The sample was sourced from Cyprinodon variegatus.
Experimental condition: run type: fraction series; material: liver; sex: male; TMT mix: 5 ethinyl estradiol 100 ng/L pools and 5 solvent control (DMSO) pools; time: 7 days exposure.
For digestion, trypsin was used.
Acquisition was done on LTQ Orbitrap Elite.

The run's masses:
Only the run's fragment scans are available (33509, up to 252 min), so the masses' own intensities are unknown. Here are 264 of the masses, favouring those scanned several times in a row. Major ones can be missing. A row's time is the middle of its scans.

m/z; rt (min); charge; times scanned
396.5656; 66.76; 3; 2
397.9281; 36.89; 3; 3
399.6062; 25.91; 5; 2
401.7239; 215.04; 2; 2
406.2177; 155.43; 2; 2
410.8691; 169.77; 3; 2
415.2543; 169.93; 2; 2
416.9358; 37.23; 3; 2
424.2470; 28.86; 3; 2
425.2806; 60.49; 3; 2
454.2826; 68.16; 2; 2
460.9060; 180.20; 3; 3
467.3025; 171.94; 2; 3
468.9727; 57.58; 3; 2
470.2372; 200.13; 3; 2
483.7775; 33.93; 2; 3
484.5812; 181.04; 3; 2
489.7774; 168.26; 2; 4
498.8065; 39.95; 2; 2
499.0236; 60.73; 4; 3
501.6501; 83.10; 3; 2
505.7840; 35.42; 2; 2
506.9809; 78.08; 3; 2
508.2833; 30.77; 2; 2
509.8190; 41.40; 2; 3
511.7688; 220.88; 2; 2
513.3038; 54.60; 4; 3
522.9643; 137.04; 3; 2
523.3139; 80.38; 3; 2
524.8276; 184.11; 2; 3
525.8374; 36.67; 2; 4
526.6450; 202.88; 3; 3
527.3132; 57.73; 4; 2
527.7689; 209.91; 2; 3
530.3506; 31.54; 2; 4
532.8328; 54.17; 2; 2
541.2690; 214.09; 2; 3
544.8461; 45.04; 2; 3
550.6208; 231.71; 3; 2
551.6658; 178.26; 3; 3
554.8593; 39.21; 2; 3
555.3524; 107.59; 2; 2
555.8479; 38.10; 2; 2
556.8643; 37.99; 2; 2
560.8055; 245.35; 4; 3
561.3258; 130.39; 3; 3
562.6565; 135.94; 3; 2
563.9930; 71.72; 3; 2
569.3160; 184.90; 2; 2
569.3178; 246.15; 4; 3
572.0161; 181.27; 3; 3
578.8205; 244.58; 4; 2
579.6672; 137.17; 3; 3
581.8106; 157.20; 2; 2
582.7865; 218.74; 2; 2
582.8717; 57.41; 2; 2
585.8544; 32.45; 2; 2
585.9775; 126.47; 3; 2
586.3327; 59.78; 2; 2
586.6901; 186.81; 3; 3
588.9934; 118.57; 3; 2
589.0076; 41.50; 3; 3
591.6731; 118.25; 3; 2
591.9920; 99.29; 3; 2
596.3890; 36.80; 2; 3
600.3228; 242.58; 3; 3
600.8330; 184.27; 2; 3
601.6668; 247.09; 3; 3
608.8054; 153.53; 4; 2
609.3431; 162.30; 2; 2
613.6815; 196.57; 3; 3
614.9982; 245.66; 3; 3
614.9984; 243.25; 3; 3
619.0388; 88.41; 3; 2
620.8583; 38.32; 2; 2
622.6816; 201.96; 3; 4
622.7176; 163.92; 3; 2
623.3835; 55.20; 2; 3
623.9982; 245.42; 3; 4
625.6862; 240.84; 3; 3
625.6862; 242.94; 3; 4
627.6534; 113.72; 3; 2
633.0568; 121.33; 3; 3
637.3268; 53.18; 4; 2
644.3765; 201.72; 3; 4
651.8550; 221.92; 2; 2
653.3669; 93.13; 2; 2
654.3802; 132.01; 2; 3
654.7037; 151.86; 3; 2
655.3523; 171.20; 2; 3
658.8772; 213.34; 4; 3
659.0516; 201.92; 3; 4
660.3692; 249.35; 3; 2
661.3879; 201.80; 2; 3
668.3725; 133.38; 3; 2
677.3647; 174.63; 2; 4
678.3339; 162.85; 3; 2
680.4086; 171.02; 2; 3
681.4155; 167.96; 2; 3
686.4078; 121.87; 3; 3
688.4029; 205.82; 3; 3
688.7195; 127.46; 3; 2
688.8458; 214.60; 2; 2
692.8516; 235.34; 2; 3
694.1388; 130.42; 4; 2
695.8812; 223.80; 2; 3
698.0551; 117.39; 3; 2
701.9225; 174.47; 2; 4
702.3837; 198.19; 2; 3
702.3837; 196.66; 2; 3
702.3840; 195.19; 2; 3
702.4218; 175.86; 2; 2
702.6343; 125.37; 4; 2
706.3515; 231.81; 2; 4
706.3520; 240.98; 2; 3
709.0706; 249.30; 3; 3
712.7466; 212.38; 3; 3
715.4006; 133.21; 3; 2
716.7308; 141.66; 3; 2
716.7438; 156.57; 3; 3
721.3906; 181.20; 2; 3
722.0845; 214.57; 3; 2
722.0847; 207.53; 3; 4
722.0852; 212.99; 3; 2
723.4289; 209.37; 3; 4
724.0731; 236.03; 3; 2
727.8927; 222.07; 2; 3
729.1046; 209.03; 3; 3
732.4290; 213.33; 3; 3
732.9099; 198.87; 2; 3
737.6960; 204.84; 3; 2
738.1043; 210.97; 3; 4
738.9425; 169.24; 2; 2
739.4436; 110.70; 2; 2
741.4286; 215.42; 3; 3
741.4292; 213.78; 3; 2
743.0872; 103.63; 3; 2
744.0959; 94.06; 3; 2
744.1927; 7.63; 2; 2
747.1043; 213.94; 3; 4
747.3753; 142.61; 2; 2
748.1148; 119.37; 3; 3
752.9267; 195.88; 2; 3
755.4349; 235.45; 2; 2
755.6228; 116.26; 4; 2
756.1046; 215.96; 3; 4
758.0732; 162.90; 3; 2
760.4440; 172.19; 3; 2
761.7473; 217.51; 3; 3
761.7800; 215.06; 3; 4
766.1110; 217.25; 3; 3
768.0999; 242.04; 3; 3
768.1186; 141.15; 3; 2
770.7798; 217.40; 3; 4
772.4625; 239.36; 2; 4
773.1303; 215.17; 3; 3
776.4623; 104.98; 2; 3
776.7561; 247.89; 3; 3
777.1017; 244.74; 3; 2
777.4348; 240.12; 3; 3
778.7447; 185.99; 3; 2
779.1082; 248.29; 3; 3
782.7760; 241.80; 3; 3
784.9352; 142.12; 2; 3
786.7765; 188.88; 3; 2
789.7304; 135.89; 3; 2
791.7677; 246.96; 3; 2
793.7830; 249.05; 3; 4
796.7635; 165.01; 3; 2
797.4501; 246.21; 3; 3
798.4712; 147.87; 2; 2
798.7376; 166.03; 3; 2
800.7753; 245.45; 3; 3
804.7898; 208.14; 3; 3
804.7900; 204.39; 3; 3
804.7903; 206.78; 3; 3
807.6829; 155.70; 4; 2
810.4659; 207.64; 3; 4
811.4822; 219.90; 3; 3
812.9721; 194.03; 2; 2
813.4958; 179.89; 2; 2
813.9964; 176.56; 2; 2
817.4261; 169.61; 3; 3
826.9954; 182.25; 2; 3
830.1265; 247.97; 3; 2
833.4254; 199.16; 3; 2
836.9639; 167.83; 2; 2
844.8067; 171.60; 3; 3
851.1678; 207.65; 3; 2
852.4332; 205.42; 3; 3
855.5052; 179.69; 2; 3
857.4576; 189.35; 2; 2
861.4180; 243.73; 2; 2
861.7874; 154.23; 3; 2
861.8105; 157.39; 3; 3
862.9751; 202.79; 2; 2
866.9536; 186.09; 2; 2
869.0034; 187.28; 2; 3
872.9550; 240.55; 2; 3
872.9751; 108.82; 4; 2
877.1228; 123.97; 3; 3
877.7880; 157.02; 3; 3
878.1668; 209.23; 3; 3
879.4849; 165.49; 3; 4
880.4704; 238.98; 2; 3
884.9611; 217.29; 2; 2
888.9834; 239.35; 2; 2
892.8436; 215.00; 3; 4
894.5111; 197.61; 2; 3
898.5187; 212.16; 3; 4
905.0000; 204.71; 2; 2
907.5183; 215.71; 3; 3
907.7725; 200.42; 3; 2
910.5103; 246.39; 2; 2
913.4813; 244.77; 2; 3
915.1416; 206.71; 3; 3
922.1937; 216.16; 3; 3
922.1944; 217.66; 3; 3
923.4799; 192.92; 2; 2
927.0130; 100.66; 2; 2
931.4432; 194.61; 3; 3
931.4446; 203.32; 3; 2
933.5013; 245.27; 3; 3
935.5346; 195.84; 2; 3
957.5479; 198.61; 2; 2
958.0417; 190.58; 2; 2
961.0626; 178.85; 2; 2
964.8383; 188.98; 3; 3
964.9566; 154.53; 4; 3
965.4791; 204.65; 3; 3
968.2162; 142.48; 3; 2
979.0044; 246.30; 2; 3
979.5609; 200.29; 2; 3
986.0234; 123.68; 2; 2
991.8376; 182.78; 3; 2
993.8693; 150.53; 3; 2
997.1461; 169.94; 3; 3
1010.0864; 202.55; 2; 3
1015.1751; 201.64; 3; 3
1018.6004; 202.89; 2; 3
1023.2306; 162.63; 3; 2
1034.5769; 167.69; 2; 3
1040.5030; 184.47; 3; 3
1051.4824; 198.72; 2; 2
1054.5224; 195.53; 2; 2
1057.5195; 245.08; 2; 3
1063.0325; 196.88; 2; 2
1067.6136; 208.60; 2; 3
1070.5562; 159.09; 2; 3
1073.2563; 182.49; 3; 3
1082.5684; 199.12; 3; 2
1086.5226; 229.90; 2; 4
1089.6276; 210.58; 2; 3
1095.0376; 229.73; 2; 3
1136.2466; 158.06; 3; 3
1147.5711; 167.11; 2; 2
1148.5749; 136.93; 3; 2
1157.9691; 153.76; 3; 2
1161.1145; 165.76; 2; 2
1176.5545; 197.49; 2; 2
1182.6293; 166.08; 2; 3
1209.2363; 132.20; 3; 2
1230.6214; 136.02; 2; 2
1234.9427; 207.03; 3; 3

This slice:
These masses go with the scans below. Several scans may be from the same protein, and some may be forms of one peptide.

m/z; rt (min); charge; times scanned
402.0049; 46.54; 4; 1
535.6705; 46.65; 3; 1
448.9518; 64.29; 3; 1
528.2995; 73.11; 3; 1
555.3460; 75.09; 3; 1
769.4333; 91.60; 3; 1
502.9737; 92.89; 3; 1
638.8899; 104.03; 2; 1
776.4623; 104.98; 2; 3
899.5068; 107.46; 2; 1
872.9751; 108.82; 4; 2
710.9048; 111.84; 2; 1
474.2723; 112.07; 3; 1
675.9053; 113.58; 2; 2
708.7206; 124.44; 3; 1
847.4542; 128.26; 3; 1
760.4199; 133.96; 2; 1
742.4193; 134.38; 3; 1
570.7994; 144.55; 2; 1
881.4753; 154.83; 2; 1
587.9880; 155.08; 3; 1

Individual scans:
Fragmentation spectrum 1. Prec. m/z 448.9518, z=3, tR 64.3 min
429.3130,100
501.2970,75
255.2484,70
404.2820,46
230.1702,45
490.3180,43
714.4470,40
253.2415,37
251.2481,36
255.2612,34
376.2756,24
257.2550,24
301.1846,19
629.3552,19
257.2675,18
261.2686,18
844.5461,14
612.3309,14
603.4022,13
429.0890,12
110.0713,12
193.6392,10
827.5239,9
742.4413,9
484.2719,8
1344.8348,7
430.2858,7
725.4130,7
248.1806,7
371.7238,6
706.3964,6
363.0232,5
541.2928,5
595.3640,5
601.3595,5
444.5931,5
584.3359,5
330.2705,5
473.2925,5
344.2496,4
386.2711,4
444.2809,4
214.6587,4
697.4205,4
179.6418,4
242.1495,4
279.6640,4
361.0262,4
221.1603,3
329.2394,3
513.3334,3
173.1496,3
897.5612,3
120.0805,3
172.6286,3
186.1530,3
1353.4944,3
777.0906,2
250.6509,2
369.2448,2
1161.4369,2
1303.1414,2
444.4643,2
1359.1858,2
Marked peaks:
193.6392,b1++
230.1702,whole tag
242.1495,b2-H2O++
279.6640,b3++
371.7238,b5++
376.2756,y1+
386.2711,b1+
473.2925,y2-NH3+
484.2719,b2-NH3+
490.3180,y2+
501.2970,b2+
541.2928,b3-NH3+
601.3595,a4+
603.4022,y3+
612.3309,b4-NH3+
629.3552,b4+
714.4470,a5+
725.4130,b5-NH3+
742.4413,b5+
827.5239,y6-NH3+
844.5461,y6+
1344.8348,precursor+
Interpretation: [TMT6plex]-RN[Deamidated]GALINK[TMT6plex] (99%)
Source protein: Bifunctional purine biosynthesis protein ATIC (A0A3Q2CR96)

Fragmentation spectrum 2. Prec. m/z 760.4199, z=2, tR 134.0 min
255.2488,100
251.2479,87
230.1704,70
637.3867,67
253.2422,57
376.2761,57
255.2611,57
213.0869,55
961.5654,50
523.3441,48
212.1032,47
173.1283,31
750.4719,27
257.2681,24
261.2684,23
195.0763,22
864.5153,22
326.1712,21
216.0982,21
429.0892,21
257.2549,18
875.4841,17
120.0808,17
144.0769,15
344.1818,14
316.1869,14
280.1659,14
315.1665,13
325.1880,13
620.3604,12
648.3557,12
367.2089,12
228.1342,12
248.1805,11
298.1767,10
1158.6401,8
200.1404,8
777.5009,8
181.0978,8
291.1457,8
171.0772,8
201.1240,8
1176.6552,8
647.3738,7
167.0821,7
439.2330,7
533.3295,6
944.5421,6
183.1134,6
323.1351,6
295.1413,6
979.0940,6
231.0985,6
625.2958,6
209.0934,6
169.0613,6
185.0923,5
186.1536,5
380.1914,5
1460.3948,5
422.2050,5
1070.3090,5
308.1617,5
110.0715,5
Marked peaks:
120.0808,Imm-F
213.0869,b2-H2O+
230.1704,whole tag
231.0985,b2+
315.1665,int(SIN)
316.1869,a3+
325.1880,int(PNI)
326.1712,b3-H2O+
344.1818,b3+
376.2761,y1+
439.2330,int(PNIN)
523.3441,y2+
620.3604,y3-NH3+
637.3867,y3+
750.4719,y4+
864.5153,y5+
944.5421,y6-NH3+
961.5654,y6+
1158.6401,y8-H2O+
1176.6552,y8+
Interpretation: [Acetyl]-TSINTPNINFK[TMT6plex] (99%)
Source protein: Catenin alpha-1 (A0A3Q2E4V1)

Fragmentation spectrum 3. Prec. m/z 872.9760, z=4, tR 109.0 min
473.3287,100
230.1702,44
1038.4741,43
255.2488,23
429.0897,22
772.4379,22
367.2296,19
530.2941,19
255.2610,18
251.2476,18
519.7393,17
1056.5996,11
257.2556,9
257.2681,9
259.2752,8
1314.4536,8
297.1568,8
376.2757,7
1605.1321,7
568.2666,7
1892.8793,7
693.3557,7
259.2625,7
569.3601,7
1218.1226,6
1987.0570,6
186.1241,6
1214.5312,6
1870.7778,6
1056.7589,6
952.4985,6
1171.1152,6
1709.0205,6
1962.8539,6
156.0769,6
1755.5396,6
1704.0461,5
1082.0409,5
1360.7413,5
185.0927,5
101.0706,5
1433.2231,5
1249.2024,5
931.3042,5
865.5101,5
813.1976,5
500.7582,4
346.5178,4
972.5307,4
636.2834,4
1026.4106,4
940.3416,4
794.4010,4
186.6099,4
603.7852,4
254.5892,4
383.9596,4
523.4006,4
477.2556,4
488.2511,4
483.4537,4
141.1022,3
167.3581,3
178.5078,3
Marked peaks:
101.0706,Imm-Q
230.1702,whole tag
297.1568,int(PAQ)
367.2296,b1+
376.2757,y1+
473.3287,y2+
488.2511,int(PYVQ)
519.7393,b6++
530.2941,b2+
568.2666,b7++
569.3601,int(PNK[TMT6plex])
603.7852,b8++
693.3557,b3+
772.4379,y5+
794.4010,b4+
865.5101,int(PAQPNK[TMT6plex])
1038.4741,b6+
1082.0409,b14++
Interpretation: [TMT6plex]-HYYTEDPAQPNK[TMT6plex]PYVQIITPSDPK[TMT6plex] (90%)
Source protein: Kynureninase (KYNU, A0A3Q2EKS6)

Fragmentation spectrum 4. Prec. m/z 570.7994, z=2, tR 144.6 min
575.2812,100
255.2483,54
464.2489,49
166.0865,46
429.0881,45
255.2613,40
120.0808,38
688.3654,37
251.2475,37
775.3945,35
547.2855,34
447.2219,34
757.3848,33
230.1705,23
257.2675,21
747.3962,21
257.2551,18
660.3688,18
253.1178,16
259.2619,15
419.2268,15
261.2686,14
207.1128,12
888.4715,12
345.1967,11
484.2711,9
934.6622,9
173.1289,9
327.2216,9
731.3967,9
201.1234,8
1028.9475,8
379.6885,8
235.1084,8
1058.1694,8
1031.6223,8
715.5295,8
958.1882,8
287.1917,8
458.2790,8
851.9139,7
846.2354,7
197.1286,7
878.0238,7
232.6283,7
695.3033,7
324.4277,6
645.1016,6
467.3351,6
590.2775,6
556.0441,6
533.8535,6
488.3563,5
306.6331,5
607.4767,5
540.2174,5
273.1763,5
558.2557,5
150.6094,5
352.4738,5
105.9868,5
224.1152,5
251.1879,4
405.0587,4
Marked peaks:
120.0808,Imm-F
166.0865,y1+
173.1289,int(LS-CO)
201.1234,int(LS)
230.1705,whole tag
235.1084,y2-H2O+
253.1178,y2+
287.1917,b1+
419.2268,a2+
447.2219,b2+
547.2855,a3+
558.2557,b3-NH3+
575.2812,b3+
660.3688,a4+
688.3654,b4+
757.3848,b5-H2O+
775.3945,b5+
Interpretation: [TMT6plex]-GC[Carbamidomethyl]QLSLSF (99%)
Source protein: Kynureninase (KYNU, A0A3Q2EKS6)

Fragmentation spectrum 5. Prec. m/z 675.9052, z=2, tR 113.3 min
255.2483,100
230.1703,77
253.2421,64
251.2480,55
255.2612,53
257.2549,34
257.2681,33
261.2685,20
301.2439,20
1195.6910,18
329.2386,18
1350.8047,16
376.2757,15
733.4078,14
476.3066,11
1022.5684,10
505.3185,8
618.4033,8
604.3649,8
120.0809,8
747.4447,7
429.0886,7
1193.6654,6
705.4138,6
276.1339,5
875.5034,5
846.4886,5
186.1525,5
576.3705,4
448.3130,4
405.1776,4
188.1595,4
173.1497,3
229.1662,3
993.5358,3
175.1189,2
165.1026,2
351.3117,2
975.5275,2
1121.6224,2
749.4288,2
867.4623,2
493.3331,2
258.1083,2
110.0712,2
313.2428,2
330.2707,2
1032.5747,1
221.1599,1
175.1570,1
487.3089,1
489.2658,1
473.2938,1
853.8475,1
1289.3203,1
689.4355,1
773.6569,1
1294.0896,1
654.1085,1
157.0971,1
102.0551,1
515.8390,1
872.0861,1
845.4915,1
Marked peaks:
102.0551,Imm-E
120.0809,Imm-F
230.1703,whole tag
301.2439,a1+
329.2386,b1+
376.2757,y1+
405.1776,int(FQE)
448.3130,a2+
476.3066,b2+
487.3089,y2-H2O+
505.3185,y2+
576.3705,a3+
604.3649,b3+
618.4033,y3+
705.4138,a4+
733.4078,b4+
747.4447,y4+
846.4886,b5+
875.5034,y5+
975.5275,b6+
1022.5684,y6+
1350.8047,precursor+
Interpretation: [TMT6plex]-VFQELEK[TMT6plex] (99%)
Source protein: Kynureninase (KYNU, A0A3Q2EKS6)

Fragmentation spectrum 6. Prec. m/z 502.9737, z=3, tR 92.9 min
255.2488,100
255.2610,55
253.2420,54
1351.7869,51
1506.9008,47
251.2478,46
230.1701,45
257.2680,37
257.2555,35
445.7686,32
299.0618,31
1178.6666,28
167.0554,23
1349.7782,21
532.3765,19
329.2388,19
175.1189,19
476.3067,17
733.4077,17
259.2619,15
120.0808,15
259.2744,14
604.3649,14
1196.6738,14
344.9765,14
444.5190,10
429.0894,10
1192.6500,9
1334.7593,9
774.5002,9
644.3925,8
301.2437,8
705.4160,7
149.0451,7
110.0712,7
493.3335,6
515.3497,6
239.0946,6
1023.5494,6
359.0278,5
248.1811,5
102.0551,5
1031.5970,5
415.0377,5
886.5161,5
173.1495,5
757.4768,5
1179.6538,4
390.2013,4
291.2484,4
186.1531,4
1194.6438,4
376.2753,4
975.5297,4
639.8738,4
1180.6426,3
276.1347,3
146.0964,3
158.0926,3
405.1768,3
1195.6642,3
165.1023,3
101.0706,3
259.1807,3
Relative to scan 5, this peptide measures about 156.10 Da heavier. Shared peaks include scan 5's b1+, b2+, b3+, b4+ and b6+. Moved by the same mass: scan 5's y1+ to 532.3765 (y2+ here), y3+ to 774.5002 (y4+ here), y5+ to 1031.5970 (y6+ here), y6+ to 1178.6666 (y7+ here).
Marked peaks:
101.0706,Imm-Q
102.0551,Imm-E
120.0808,Imm-F
158.0926,y1-NH3+
175.1189,y1+
230.1701,whole tag
301.2437,a1+
329.2388,b1+
405.1768,int(FQE)
476.3067,b2+
515.3497,y2-NH3+
532.3765,y2+
604.3649,b3+
644.3925,y3-NH3+
705.4160,a4+
733.4077,b4+
757.4768,y4-NH3+
774.5002,y4+
886.5161,y5-NH3+
975.5297,b6+
1031.5970,y6+
1178.6666,y7+
1506.9008,precursor+
Interpretation: [TMT6plex]-VFQELEK[TMT6plex]R (99%)
Source protein: Kynureninase (KYNU, A0A3Q2EKS6)

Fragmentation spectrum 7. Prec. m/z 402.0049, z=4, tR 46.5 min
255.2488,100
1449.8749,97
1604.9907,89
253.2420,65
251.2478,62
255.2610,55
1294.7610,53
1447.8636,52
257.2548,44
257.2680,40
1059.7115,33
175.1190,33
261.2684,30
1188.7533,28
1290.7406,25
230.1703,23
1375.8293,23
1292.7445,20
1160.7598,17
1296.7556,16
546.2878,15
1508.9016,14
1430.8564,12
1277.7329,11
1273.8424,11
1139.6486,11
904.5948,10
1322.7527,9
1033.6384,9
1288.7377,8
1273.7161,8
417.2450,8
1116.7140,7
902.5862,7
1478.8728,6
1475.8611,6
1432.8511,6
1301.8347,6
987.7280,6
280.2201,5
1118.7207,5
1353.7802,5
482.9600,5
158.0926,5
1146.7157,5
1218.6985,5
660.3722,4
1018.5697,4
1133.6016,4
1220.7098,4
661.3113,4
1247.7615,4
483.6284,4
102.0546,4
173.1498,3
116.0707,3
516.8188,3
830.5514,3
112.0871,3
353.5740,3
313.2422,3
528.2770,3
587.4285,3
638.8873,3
Marked peaks:
102.0546,Imm-E
112.0871,Imm-R-NH3
158.0926,y1-NH3+
175.1190,y1+
230.1703,whole tag
417.2450,y3+
528.2770,y4-H2O+
546.2878,y4+
587.4285,b1+
661.3113,y5+
1018.5697,y6+
1059.7115,b3+
1160.7598,a4+
1188.7533,b4+
1273.8424,a5+
1301.8347,b5+
1604.9907,precursor+
Interpretation: [TMT6plex]-K[TMT6plex]K[TMT6plex]DELER (90%)
Source protein: Ribosomal protein S5 (A0A3Q2CNI5)

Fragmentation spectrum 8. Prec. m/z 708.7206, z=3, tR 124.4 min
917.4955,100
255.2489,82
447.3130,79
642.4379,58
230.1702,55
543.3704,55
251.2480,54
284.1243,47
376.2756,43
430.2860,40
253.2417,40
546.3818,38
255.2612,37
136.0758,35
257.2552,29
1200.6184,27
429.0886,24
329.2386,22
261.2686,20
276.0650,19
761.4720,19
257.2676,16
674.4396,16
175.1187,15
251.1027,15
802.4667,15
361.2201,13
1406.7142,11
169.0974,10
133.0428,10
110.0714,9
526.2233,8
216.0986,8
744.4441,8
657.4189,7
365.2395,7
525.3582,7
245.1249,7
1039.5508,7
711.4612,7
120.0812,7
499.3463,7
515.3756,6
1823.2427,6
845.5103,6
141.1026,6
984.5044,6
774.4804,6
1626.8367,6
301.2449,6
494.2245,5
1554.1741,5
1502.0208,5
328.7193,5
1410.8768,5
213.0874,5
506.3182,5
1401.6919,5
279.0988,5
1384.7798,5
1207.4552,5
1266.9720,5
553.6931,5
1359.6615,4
Marked peaks:
133.0428,Imm-C(cam)
136.0758,Imm-Y
141.1026,int(PA-CO)
169.0974,int(PA)
213.0874,int(DP)
216.0986,int(SQ)
230.1702,whole tag
251.1027,int(YS)
276.0650,int(C[Carbamidomethyl]D)
279.0988,int(DY)
284.1243,int(DPA)
301.2449,a1+
329.2386,b1+
376.2756,y1+
430.2860,b2+
447.3130,y2+
515.3756,a3+
525.3582,b3-H2O+
543.3704,b3+
546.3818,y3+
642.4379,b4+
657.4189,y4-NH3+
674.4396,y4+
744.4441,y5-NH3+
761.4720,y5+
802.4667,b5+
917.4955,b6+
1200.6184,b9+
Interpretation: [TMT6plex]-VTIVC[Carbamidomethyl]DPADYSQVAK[TMT6plex] (99%)
Source protein: Bifunctional purine biosynthesis protein ATIC (A0A3Q2CR96)

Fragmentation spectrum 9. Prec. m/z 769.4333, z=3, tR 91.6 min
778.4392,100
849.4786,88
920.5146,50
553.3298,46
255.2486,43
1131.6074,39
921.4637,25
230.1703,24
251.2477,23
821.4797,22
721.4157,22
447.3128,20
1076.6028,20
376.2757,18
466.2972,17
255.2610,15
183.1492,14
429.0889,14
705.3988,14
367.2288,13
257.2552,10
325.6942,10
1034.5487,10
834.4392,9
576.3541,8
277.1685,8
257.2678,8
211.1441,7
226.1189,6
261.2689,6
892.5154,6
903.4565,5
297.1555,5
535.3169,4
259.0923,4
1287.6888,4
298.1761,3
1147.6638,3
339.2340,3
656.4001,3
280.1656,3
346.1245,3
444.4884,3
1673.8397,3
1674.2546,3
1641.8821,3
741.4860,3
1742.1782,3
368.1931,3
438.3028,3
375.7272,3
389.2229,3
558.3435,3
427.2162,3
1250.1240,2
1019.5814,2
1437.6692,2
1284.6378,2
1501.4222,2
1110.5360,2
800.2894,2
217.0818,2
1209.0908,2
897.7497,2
Marked peaks:
183.1492,int(PL-CO)
211.1441,int(PL)
217.0818,int(SE)
226.1189,int(PAG)
230.1703,whole tag
259.0923,int(EE)
277.1685,b3++
280.1656,y3-NH3++
297.1555,int(PAGA)
298.1761,int(PLS)
325.6942,b4++
339.2340,a1+
346.1245,int(SEE)
367.2288,b1+
368.1931,int(PAGAA)
376.2757,y1+
427.2162,int(PLSE)
438.3028,a2+
447.3128,y2+
466.2972,b2+
535.3169,b3-H2O+
553.3298,b3+
558.3435,y3-H2O+
576.3541,y3+
705.3988,y4+
721.4157,b5+
778.4392,b6+
821.4797,a7+
834.4392,y5+
849.4786,b7+
892.5154,a8+
903.4565,y6-H2O+
920.5146,b8+
921.4637,y6+
1019.5814,b9+
1034.5487,y7+
1076.6028,b10+
1131.6074,y8+
1287.6888,y10+
Interpretation: [TMT6plex]-HVSPAGAAVGVPLSEEEAK[TMT6plex] (99%)
Source protein: Bifunctional purine biosynthesis protein ATIC (A0A3Q2CR96)

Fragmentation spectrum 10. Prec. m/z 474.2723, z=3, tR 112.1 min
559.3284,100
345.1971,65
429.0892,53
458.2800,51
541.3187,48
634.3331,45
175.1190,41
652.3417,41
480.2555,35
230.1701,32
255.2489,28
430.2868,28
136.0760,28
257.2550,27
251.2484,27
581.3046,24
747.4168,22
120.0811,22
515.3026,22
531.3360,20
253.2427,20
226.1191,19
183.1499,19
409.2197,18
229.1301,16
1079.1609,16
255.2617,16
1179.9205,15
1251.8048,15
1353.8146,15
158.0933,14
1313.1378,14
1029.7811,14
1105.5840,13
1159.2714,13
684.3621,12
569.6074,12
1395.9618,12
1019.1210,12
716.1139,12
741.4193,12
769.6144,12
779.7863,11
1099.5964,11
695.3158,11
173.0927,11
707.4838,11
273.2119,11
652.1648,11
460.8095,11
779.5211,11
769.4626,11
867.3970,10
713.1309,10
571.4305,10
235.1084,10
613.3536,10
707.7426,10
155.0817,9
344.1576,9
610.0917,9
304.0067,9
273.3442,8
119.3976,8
Marked peaks:
136.0760,Imm-Y
155.0817,int(AT-H2O)
158.0933,y1-NH3+
173.0927,int(AT)
175.1190,y1+
229.1301,y2-NH3+
230.1701,whole tag
235.1084,int(AY)
345.1971,b1+
409.2197,y3+
430.2868,a2+
458.2800,b2+
480.2555,y4+
531.3360,a3+
541.3187,b3-H2O+
559.3284,b3+
581.3046,y5+
634.3331,y6-H2O+
652.3417,y6+
747.4168,y7-H2O+
769.4626,b5+
Interpretation: [TMT6plex]-DLTPLATAYAR (99%)
Source protein: Bifunctional purine biosynthesis protein ATIC (A0A3Q2CR96)

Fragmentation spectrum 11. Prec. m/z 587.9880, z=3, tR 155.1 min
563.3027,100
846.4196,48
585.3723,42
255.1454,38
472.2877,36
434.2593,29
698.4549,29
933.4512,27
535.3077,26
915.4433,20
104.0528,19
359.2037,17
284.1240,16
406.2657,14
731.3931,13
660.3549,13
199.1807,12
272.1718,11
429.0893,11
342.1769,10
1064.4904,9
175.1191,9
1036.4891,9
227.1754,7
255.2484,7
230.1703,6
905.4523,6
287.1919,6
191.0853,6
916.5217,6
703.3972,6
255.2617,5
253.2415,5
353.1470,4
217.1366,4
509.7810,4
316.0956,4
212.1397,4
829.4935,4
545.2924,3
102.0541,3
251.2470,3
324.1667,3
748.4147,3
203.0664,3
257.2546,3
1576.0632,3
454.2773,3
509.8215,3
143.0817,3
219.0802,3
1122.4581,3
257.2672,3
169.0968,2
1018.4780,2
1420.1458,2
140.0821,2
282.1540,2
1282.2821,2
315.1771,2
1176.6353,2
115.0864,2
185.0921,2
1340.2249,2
Marked peaks:
102.0541,Imm-E
104.0528,Imm-M
169.0968,int(PA)
175.1191,y1+
185.0921,int(SP)
191.0853,int(SM-CO)
199.1807,int(LL-CO)
203.0664,int(DS)
219.0802,int(SM)
227.1754,int(LL)
230.1703,whole tag
255.1454,y2-NH3+
272.1718,y2+
284.1240,int(PAD)
287.1919,b1+
342.1769,y3-NH3+
359.2037,y3+
406.2657,a2+
434.2593,b2+
454.2773,y4-H2O+
472.2877,y4+
535.3077,a3+
545.2924,b3-H2O+
563.3027,b3+
585.3723,y5+
660.3549,b4+
698.4549,y6+
703.3972,a5+
731.3931,b5+
829.4935,y7+
846.4196,b6+
905.4523,a7+
915.4433,b7-H2O+
916.5217,y8+
933.4512,b7+
1064.4904,b8+
Interpretation: [TMT6plex]-GFEPADSMLLLSPR (99%)
Source protein: Kynureninase (KYNU, A0A3Q2EKS6)

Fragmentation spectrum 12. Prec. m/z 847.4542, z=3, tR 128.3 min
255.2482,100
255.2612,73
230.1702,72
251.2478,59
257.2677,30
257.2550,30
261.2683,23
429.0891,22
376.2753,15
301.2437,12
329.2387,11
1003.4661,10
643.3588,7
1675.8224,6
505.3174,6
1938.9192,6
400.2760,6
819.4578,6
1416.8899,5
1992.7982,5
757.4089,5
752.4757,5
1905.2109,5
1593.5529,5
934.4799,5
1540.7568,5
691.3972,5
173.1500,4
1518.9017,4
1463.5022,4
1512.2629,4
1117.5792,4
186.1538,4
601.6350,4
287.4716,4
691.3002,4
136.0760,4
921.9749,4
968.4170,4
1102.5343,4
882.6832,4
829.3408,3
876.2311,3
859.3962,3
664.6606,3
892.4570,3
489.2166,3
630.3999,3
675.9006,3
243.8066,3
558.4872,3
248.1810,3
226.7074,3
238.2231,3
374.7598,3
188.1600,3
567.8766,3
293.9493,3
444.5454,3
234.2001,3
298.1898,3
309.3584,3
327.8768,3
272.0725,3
Marked peaks:
230.1702,whole tag
301.2437,a1+
329.2387,b1+
376.2753,y1+
400.2760,b2+
505.3174,y2+
643.3588,b4+
691.3972,y3+
757.4089,b5+
819.4578,y4+
934.4799,y5+
1003.4661,b7+
1102.5343,b8+
Interpretation: [TMT6plex]-VAQDNMDVFK[TMT6plex]DQWEK[TMT6plex] (90%)
Source protein: Catenin alpha-1 (A0A3Q2E4V1)

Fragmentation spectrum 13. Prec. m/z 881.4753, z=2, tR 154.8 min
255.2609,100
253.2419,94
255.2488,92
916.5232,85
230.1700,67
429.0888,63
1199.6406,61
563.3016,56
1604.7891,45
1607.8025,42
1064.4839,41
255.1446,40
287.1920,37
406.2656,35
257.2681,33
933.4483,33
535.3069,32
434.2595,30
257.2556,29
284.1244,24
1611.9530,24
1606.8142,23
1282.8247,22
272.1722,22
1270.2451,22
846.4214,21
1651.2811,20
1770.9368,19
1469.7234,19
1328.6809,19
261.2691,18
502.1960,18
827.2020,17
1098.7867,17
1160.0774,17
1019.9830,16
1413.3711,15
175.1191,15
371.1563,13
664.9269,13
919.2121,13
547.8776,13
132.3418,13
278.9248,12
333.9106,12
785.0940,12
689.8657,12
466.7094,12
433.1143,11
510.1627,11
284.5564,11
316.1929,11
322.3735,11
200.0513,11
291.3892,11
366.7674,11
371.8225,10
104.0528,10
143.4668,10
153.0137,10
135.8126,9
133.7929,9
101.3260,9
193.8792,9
The same neutral mass as scan 11, in a different charge state and at about the same time. Recurring here: scan 11's b2+, b3+, b6+, b7+, b8+, y1+, y2+ and y8+.
Marked peaks:
104.0528,Imm-M
175.1191,y1+
230.1700,whole tag
255.1446,y2-NH3+
272.1722,y2+
284.1244,int(PAD)
287.1920,b1+
371.1563,int(PADS)
406.2656,a2+
434.2595,b2+
502.1960,int(PADSM)
535.3069,a3+
563.3016,b3+
846.4214,b6+
916.5232,y8+
933.4483,b7+
1064.4839,b8+
1199.6406,y11+
1328.6809,y12+
Interpretation: [TMT6plex]-GFEPADSMLLLSPR (99%)
Source protein: Kynureninase (KYNU, A0A3Q2EKS6)

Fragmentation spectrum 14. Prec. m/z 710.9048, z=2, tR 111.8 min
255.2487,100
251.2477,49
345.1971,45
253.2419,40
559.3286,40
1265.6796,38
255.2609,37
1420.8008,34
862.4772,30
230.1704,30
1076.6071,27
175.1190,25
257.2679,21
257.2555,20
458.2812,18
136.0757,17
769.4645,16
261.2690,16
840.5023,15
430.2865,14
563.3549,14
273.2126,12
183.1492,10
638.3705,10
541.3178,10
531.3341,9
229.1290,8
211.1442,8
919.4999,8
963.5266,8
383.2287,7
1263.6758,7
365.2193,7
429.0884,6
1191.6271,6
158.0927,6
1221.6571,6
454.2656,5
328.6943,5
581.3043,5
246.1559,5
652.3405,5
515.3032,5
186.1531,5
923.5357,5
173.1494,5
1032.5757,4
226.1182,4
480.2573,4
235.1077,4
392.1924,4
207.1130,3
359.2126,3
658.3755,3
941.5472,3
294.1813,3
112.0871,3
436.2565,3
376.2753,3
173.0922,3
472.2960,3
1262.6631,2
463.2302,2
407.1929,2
The same neutral mass as scan 10, in a different charge state and at about the same time. Recurring here: that scan's b1+, b2+, b3+, b5+, y1+, y4+, y5+ and y6+.
Marked peaks:
112.0871,Imm-R-NH3
136.0757,Imm-Y
158.0927,y1-NH3+
175.1190,y1+
229.1290,y2-NH3+
230.1704,whole tag
246.1559,y2+
345.1971,b1+
383.2287,int(TPLA)
392.1924,y3-NH3+
407.1929,int(ATAY)
430.2865,a2+
454.2656,int(PLATA)
458.2812,b2+
463.2302,y4-NH3+
480.2573,y4+
531.3341,a3+
541.3178,b3-H2O+
559.3286,b3+
581.3043,y5+
638.3705,b4-H2O+
652.3405,y6+
769.4645,b5+
840.5023,b6+
862.4772,y8+
923.5357,b7-H2O+
941.5472,b7+
963.5266,y9+
1076.6071,y10+
1420.8008,precursor+
Interpretation: [TMT6plex]-DLTPLATAYAR (99%)
Source protein: Bifunctional purine biosynthesis protein ATIC (A0A3Q2CR96)

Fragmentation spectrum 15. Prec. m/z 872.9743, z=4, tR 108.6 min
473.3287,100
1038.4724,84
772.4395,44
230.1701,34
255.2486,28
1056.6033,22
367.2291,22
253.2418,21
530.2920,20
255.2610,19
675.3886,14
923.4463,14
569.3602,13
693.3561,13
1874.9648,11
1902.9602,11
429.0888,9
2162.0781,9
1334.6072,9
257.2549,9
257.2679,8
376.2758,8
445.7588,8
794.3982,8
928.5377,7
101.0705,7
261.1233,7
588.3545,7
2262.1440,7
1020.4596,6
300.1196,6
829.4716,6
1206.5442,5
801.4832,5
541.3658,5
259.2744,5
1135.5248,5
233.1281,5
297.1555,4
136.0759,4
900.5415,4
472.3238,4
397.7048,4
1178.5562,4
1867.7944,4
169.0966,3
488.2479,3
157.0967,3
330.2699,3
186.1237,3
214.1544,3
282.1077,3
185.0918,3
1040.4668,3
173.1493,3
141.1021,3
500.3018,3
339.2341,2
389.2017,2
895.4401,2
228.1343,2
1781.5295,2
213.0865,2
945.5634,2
The same precursor as scan 3 and at about the same time. The peaks in common include that scan's b1+, b2+, b3+, b4+, b6+, y1+, y2+ and y5+.
Marked peaks:
101.0705,Imm-Q
136.0759,Imm-Y
141.1021,int(PA-CO)
157.0967,int(PS-CO)
169.0966,int(PA)
185.0918,int(PS)
213.0865,int(DP)
228.1343,int(VQ)
230.1701,whole tag
233.1281,int(PY-CO)
261.1233,int(PY)
282.1077,int(PSD-H2O)
297.1555,int(PAQ)
300.1196,int(PSD)
339.2341,a1+
367.2291,b1+
376.2758,y1+
397.7048,b4++
473.3287,y2+
488.2479,int(PYVQ)
530.2920,b2+
569.3602,int(PNK[TMT6plex])
588.3545,y3+
675.3886,y4+
693.3561,b3+
772.4395,y5+
794.3982,b4+
829.4716,int(PNK[TMT6plex]PY)
923.4463,b5+
1020.4596,b6-H2O+
1038.4724,b6+
1135.5248,b7+
1902.9602,b12+
2262.1440,b15+
Interpretation: [TMT6plex]-HYYTEDPAQPNK[TMT6plex]PYVQIITPSDPK[TMT6plex] (99%)
Source protein: Kynureninase (KYNU, A0A3Q2EKS6)

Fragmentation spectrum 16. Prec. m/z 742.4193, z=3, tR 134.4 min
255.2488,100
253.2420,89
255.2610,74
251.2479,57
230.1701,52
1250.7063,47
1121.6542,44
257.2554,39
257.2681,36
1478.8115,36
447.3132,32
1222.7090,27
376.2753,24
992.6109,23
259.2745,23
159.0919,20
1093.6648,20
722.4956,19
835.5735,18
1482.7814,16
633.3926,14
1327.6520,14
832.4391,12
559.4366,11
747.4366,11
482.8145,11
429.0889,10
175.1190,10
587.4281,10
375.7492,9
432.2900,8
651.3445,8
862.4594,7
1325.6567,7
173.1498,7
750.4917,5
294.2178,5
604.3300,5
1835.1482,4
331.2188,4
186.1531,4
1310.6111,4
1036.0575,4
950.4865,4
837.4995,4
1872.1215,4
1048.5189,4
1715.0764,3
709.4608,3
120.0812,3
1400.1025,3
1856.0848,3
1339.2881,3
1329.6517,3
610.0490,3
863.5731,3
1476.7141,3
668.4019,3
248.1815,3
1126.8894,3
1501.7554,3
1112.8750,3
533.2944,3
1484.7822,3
Marked peaks:
159.0919,Imm-W
230.1701,whole tag
294.2178,b1++
375.7492,b2++
376.2753,y1+
432.2900,b3++
447.3132,y2+
559.4366,a1+
587.4281,b1+
633.3926,y3+
722.4956,a2+
747.4366,y4+
750.4917,b2+
835.5735,a3+
862.4594,y5+
863.5731,b3+
992.6109,b4+
1093.6648,a5+
1121.6542,b5+
1222.7090,a6+
1250.7063,b6+
1478.8115,b8+
Interpretation: [TMT6plex]-K[TMT6plex]YLEEELDNWAK[TMT6plex] (99%)
Source protein: Kynureninase (KYNU, A0A3Q2EKS6)
Likely interfering peptide: [TMT6plex]-TAMALDESLFR (2+), giving y1+ 175.1190, b3+ 533.2944, b4+ 604.3300, y5+ 651.3445, b6+ 832.4391, b8+ 1048.5189

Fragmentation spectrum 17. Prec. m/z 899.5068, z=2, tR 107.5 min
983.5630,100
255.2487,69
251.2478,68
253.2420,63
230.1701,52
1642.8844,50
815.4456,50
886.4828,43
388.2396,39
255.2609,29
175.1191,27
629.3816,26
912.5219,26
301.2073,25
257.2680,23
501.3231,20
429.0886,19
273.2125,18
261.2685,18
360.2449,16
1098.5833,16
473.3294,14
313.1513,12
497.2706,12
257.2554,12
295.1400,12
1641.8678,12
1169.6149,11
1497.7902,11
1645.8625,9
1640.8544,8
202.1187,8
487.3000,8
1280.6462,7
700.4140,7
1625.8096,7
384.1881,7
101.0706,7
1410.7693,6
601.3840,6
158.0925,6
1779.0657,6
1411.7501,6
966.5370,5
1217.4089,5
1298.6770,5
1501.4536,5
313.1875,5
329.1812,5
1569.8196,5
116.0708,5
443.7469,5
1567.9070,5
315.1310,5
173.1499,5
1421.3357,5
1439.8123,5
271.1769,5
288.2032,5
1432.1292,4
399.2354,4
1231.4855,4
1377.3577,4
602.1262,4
Marked peaks: none made
Interpretation: no peptide assigned

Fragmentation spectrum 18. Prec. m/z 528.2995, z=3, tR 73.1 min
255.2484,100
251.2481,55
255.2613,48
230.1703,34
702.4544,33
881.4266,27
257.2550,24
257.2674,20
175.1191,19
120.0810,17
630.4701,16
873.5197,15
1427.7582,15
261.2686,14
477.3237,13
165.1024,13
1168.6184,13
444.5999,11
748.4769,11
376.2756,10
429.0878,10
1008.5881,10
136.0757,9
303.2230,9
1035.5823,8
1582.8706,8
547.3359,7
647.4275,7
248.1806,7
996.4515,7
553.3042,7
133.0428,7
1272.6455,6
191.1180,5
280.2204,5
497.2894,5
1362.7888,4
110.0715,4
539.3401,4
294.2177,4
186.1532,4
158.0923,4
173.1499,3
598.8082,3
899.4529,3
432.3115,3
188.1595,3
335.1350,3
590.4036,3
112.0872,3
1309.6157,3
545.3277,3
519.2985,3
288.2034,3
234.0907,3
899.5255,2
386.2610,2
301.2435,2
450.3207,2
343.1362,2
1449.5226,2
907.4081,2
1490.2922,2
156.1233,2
Marked peaks:
112.0872,Imm-R-NH3
133.0428,Imm-C(cam)
136.0757,Imm-Y
158.0923,y1-NH3+
175.1191,y1+
230.1703,whole tag
288.2034,y2+
294.2177,b1++
598.8082,b6++
702.4544,b2+
873.5197,b4+
881.4266,y7+
996.4515,y8+
1582.8706,precursor+
Interpretation: [TMT6plex]-K[TMT6plex]N[Deamidated]GNYC[Carbamidomethyl]VLR (99%)
Source protein: Bifunctional purine biosynthesis protein ATIC (A0A3Q2CR96)

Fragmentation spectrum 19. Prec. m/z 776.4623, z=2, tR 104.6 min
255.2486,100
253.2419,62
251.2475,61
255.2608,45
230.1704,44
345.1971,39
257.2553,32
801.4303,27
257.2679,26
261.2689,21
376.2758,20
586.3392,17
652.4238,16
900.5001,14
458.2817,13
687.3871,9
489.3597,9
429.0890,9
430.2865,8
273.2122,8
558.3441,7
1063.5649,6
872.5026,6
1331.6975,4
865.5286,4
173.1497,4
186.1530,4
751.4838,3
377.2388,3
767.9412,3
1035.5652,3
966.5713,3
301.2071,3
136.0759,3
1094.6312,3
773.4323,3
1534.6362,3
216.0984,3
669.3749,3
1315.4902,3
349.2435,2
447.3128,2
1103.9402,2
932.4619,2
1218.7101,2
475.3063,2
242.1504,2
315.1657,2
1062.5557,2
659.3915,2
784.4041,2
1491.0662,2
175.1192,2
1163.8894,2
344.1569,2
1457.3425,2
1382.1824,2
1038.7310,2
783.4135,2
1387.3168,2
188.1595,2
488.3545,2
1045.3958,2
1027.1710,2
Marked peaks:
136.0759,Imm-Y
230.1704,whole tag
315.1657,int(TNV)
344.1569,int(QTN)
345.1971,b1+
376.2758,y1+
430.2865,a2+
458.2817,b2+
489.3597,y2+
558.3441,a3+
586.3392,b3+
652.4238,y3+
659.3915,a4+
669.3749,b4-H2O+
687.3871,b4+
767.9412,precursor-NH3++
773.4323,a5+
783.4135,b5-H2O+
784.4041,b5-NH3+
801.4303,b5+
865.5286,y5+
872.5026,a6+
900.5001,b6+
1035.5652,a7+
1063.5649,b7+
1094.6312,y7+
Interpretation: [TMT6plex]-DIQTNVYIK[TMT6plex] (99%)
Source protein: 26S proteasome non-ATPase regulatory subunit 8 (A0A3Q2C9F3)

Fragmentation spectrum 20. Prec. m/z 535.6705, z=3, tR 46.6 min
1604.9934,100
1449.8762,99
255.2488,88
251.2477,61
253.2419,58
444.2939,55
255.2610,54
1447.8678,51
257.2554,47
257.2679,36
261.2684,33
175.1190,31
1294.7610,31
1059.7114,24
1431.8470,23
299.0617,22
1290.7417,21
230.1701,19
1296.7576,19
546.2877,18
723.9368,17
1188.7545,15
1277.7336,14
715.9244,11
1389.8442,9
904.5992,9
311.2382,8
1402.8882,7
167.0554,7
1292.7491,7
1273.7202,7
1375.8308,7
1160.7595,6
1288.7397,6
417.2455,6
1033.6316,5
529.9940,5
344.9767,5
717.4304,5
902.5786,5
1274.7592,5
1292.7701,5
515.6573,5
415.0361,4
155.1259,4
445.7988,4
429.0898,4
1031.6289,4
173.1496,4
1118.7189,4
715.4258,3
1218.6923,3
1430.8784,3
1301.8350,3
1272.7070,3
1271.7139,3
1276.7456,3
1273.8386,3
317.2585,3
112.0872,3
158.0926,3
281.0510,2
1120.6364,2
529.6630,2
Same neutral mass as scan 7, in a different charge state and at about the same time. The peaks in common include that scan's b3+, b4+, b5+, y1+, y3+ and y4+.
Marked peaks:
112.0872,Imm-R-NH3
158.0926,y1-NH3+
175.1190,y1+
230.1701,whole tag
417.2455,y3+
529.6630,precursor-H2O+++
529.9940,precursor-NH3+++
546.2877,y4+
1059.7114,b3+
1160.7595,a4+
1188.7545,b4+
1273.8386,a5+
1301.8350,b5+
1402.8882,a6+
1430.8784,b6+
1604.9934,precursor+
Interpretation: [TMT6plex]-K[TMT6plex]K[TMT6plex]DELER (90%)
Source protein: Ribosomal protein S5 (A0A3Q2CNI5)

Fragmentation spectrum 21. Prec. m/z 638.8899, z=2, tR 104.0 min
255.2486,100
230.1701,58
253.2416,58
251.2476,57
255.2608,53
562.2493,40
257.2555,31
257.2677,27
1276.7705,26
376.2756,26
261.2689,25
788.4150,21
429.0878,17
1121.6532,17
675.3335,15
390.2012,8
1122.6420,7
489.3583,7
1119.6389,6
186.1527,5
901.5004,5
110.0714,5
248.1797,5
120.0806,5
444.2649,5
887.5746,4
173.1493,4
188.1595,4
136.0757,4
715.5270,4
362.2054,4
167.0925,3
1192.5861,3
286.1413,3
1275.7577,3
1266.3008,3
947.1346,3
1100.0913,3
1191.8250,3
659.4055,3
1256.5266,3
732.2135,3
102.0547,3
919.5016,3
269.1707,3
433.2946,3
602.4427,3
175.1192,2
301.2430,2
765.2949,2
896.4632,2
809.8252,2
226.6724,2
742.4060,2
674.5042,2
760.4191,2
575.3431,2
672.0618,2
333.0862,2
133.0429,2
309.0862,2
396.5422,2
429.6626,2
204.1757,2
Marked peaks:
133.0429,Imm-C(cam)
230.1701,whole tag
362.2054,a1+
376.2756,y1+
390.2012,b1+
489.3583,y2+
562.2493,b3+
602.4427,y3+
675.3335,b4+
715.5270,y4+
760.4191,a5+
788.4150,b5+
887.5746,y6+
901.5004,b6+
1276.7705,precursor+
Interpretation: [TMT6plex]-C[Carbamidomethyl]GDLLIK[TMT6plex] (95%)
Source protein: 26S proteasome non-ATPase regulatory subunit 8 (A0A3Q2C9F3)

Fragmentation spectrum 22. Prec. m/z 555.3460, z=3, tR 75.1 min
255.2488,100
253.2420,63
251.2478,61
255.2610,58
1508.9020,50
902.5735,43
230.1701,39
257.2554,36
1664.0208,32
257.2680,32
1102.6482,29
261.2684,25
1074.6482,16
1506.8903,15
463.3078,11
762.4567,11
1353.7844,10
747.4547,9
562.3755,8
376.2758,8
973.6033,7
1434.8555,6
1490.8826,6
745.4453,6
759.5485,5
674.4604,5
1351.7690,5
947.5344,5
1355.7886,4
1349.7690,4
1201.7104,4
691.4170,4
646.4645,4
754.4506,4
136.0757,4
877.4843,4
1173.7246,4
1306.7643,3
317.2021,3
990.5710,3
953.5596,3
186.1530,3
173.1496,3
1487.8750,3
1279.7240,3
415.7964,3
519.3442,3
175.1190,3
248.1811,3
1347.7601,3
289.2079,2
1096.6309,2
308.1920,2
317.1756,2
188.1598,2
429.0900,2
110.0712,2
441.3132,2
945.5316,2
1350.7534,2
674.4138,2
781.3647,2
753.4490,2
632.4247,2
Marked peaks:
230.1701,whole tag
289.2079,a1+
317.2021,b1+
376.2758,y1+
463.3078,y2+
562.3755,y3+
646.4645,a2+
674.4138,y8++
674.4604,b2+
691.4170,y4+
759.5485,a3+
762.4567,y5+
877.4843,y6+
902.5735,b4+
973.6033,b5+
990.5710,y7+
1102.6482,b6+
1173.7246,a7+
1201.7104,b7+
1664.0208,precursor+
Interpretation: [TMT6plex]-SK[TMT6plex]LDAEVSK[TMT6plex] (99%)
Source protein: Catenin alpha-1 (A0A3Q2E4V1)

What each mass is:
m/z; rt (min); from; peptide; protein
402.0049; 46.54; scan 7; [TMT6plex]-K[TMT6plex]K[TMT6plex]DELER; Ribosomal protein S5 (A0A3Q2CNI5)
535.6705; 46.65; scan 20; [TMT6plex]-K[TMT6plex]K[TMT6plex]DELER; Ribosomal protein S5 (A0A3Q2CNI5)
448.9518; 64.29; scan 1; [TMT6plex]-RN[Deamidated]GALINK[TMT6plex]; Bifunctional purine biosynthesis protein ATIC (A0A3Q2CR96)
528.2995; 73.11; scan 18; [TMT6plex]-K[TMT6plex]N[Deamidated]GNYC[Carbamidomethyl]VLR; Bifunctional purine biosynthesis protein ATIC (A0A3Q2CR96)
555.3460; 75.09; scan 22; [TMT6plex]-SK[TMT6plex]LDAEVSK[TMT6plex]; Catenin alpha-1 (A0A3Q2E4V1)
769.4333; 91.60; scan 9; [TMT6plex]-HVSPAGAAVGVPLSEEEAK[TMT6plex]; Bifunctional purine biosynthesis protein ATIC (A0A3Q2CR96)
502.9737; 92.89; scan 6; [TMT6plex]-VFQELEK[TMT6plex]R; KYNU
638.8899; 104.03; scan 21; [TMT6plex]-C[Carbamidomethyl]GDLLIK[TMT6plex]; 26S proteasome non-ATPase regulatory subunit 8 (A0A3Q2C9F3)
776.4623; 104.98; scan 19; [TMT6plex]-DIQTNVYIK[TMT6plex]; 26S proteasome non-ATPase regulatory subunit 8 (A0A3Q2C9F3)
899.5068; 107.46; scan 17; no label; -
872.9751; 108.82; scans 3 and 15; [TMT6plex]-HYYTEDPAQPNK[TMT6plex]PYVQIITPSDPK[TMT6plex]; KYNU
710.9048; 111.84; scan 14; [TMT6plex]-DLTPLATAYAR; Bifunctional purine biosynthesis protein ATIC (A0A3Q2CR96)
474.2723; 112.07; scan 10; [TMT6plex]-DLTPLATAYAR; Bifunctional purine biosynthesis protein ATIC (A0A3Q2CR96)
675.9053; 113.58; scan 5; [TMT6plex]-VFQELEK[TMT6plex]; KYNU
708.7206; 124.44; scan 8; [TMT6plex]-VTIVC[Carbamidomethyl]DPADYSQVAK[TMT6plex]; Bifunctional purine biosynthesis protein ATIC (A0A3Q2CR96)
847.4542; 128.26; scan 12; [TMT6plex]-VAQDNMDVFK[TMT6plex]DQWEK[TMT6plex]; Catenin alpha-1 (A0A3Q2E4V1)
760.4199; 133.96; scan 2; [Acetyl]-TSINTPNINFK[TMT6plex]; Catenin alpha-1 (A0A3Q2E4V1)
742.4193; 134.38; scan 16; [TMT6plex]-K[TMT6plex]YLEEELDNWAK[TMT6plex]; KYNU
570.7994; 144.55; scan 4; [TMT6plex]-GC[Carbamidomethyl]QLSLSF; KYNU
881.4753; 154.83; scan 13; [TMT6plex]-GFEPADSMLLLSPR; KYNU
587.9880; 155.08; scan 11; [TMT6plex]-GFEPADSMLLLSPR; KYNU

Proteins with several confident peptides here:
- Scans 1, 8, 9, 10, 14 and 18: 5 peptides of Bifunctional purine biosynthesis protein ATIC (A0A3Q2CR96). These scans cover residues 142-156, 267-285, 295-305, 358-366 and 390-397 of its 591 residues.
- Scans 2, 12 and 22: 3 peptides of Catenin alpha-1 (A0A3Q2E4V1). These scans cover residues 2-12, 479-493 and 696-704 of its 907 residues.
- Scans 3, 4, 5, 6, 11, 13, 15 and 16: 6 peptides of Kynureninase (KYNU, A0A3Q2EKS6). These scans cover residues 85-96, 180-193, 374-397, 400-407 and 414-421 of its 463 residues.
- Scans 19 and 21: 2 peptides of 26S proteasome non-ATPase regulatory subunit 8 (A0A3Q2C9F3). These scans cover residues 27-33 and 134-142 of its 265 residues.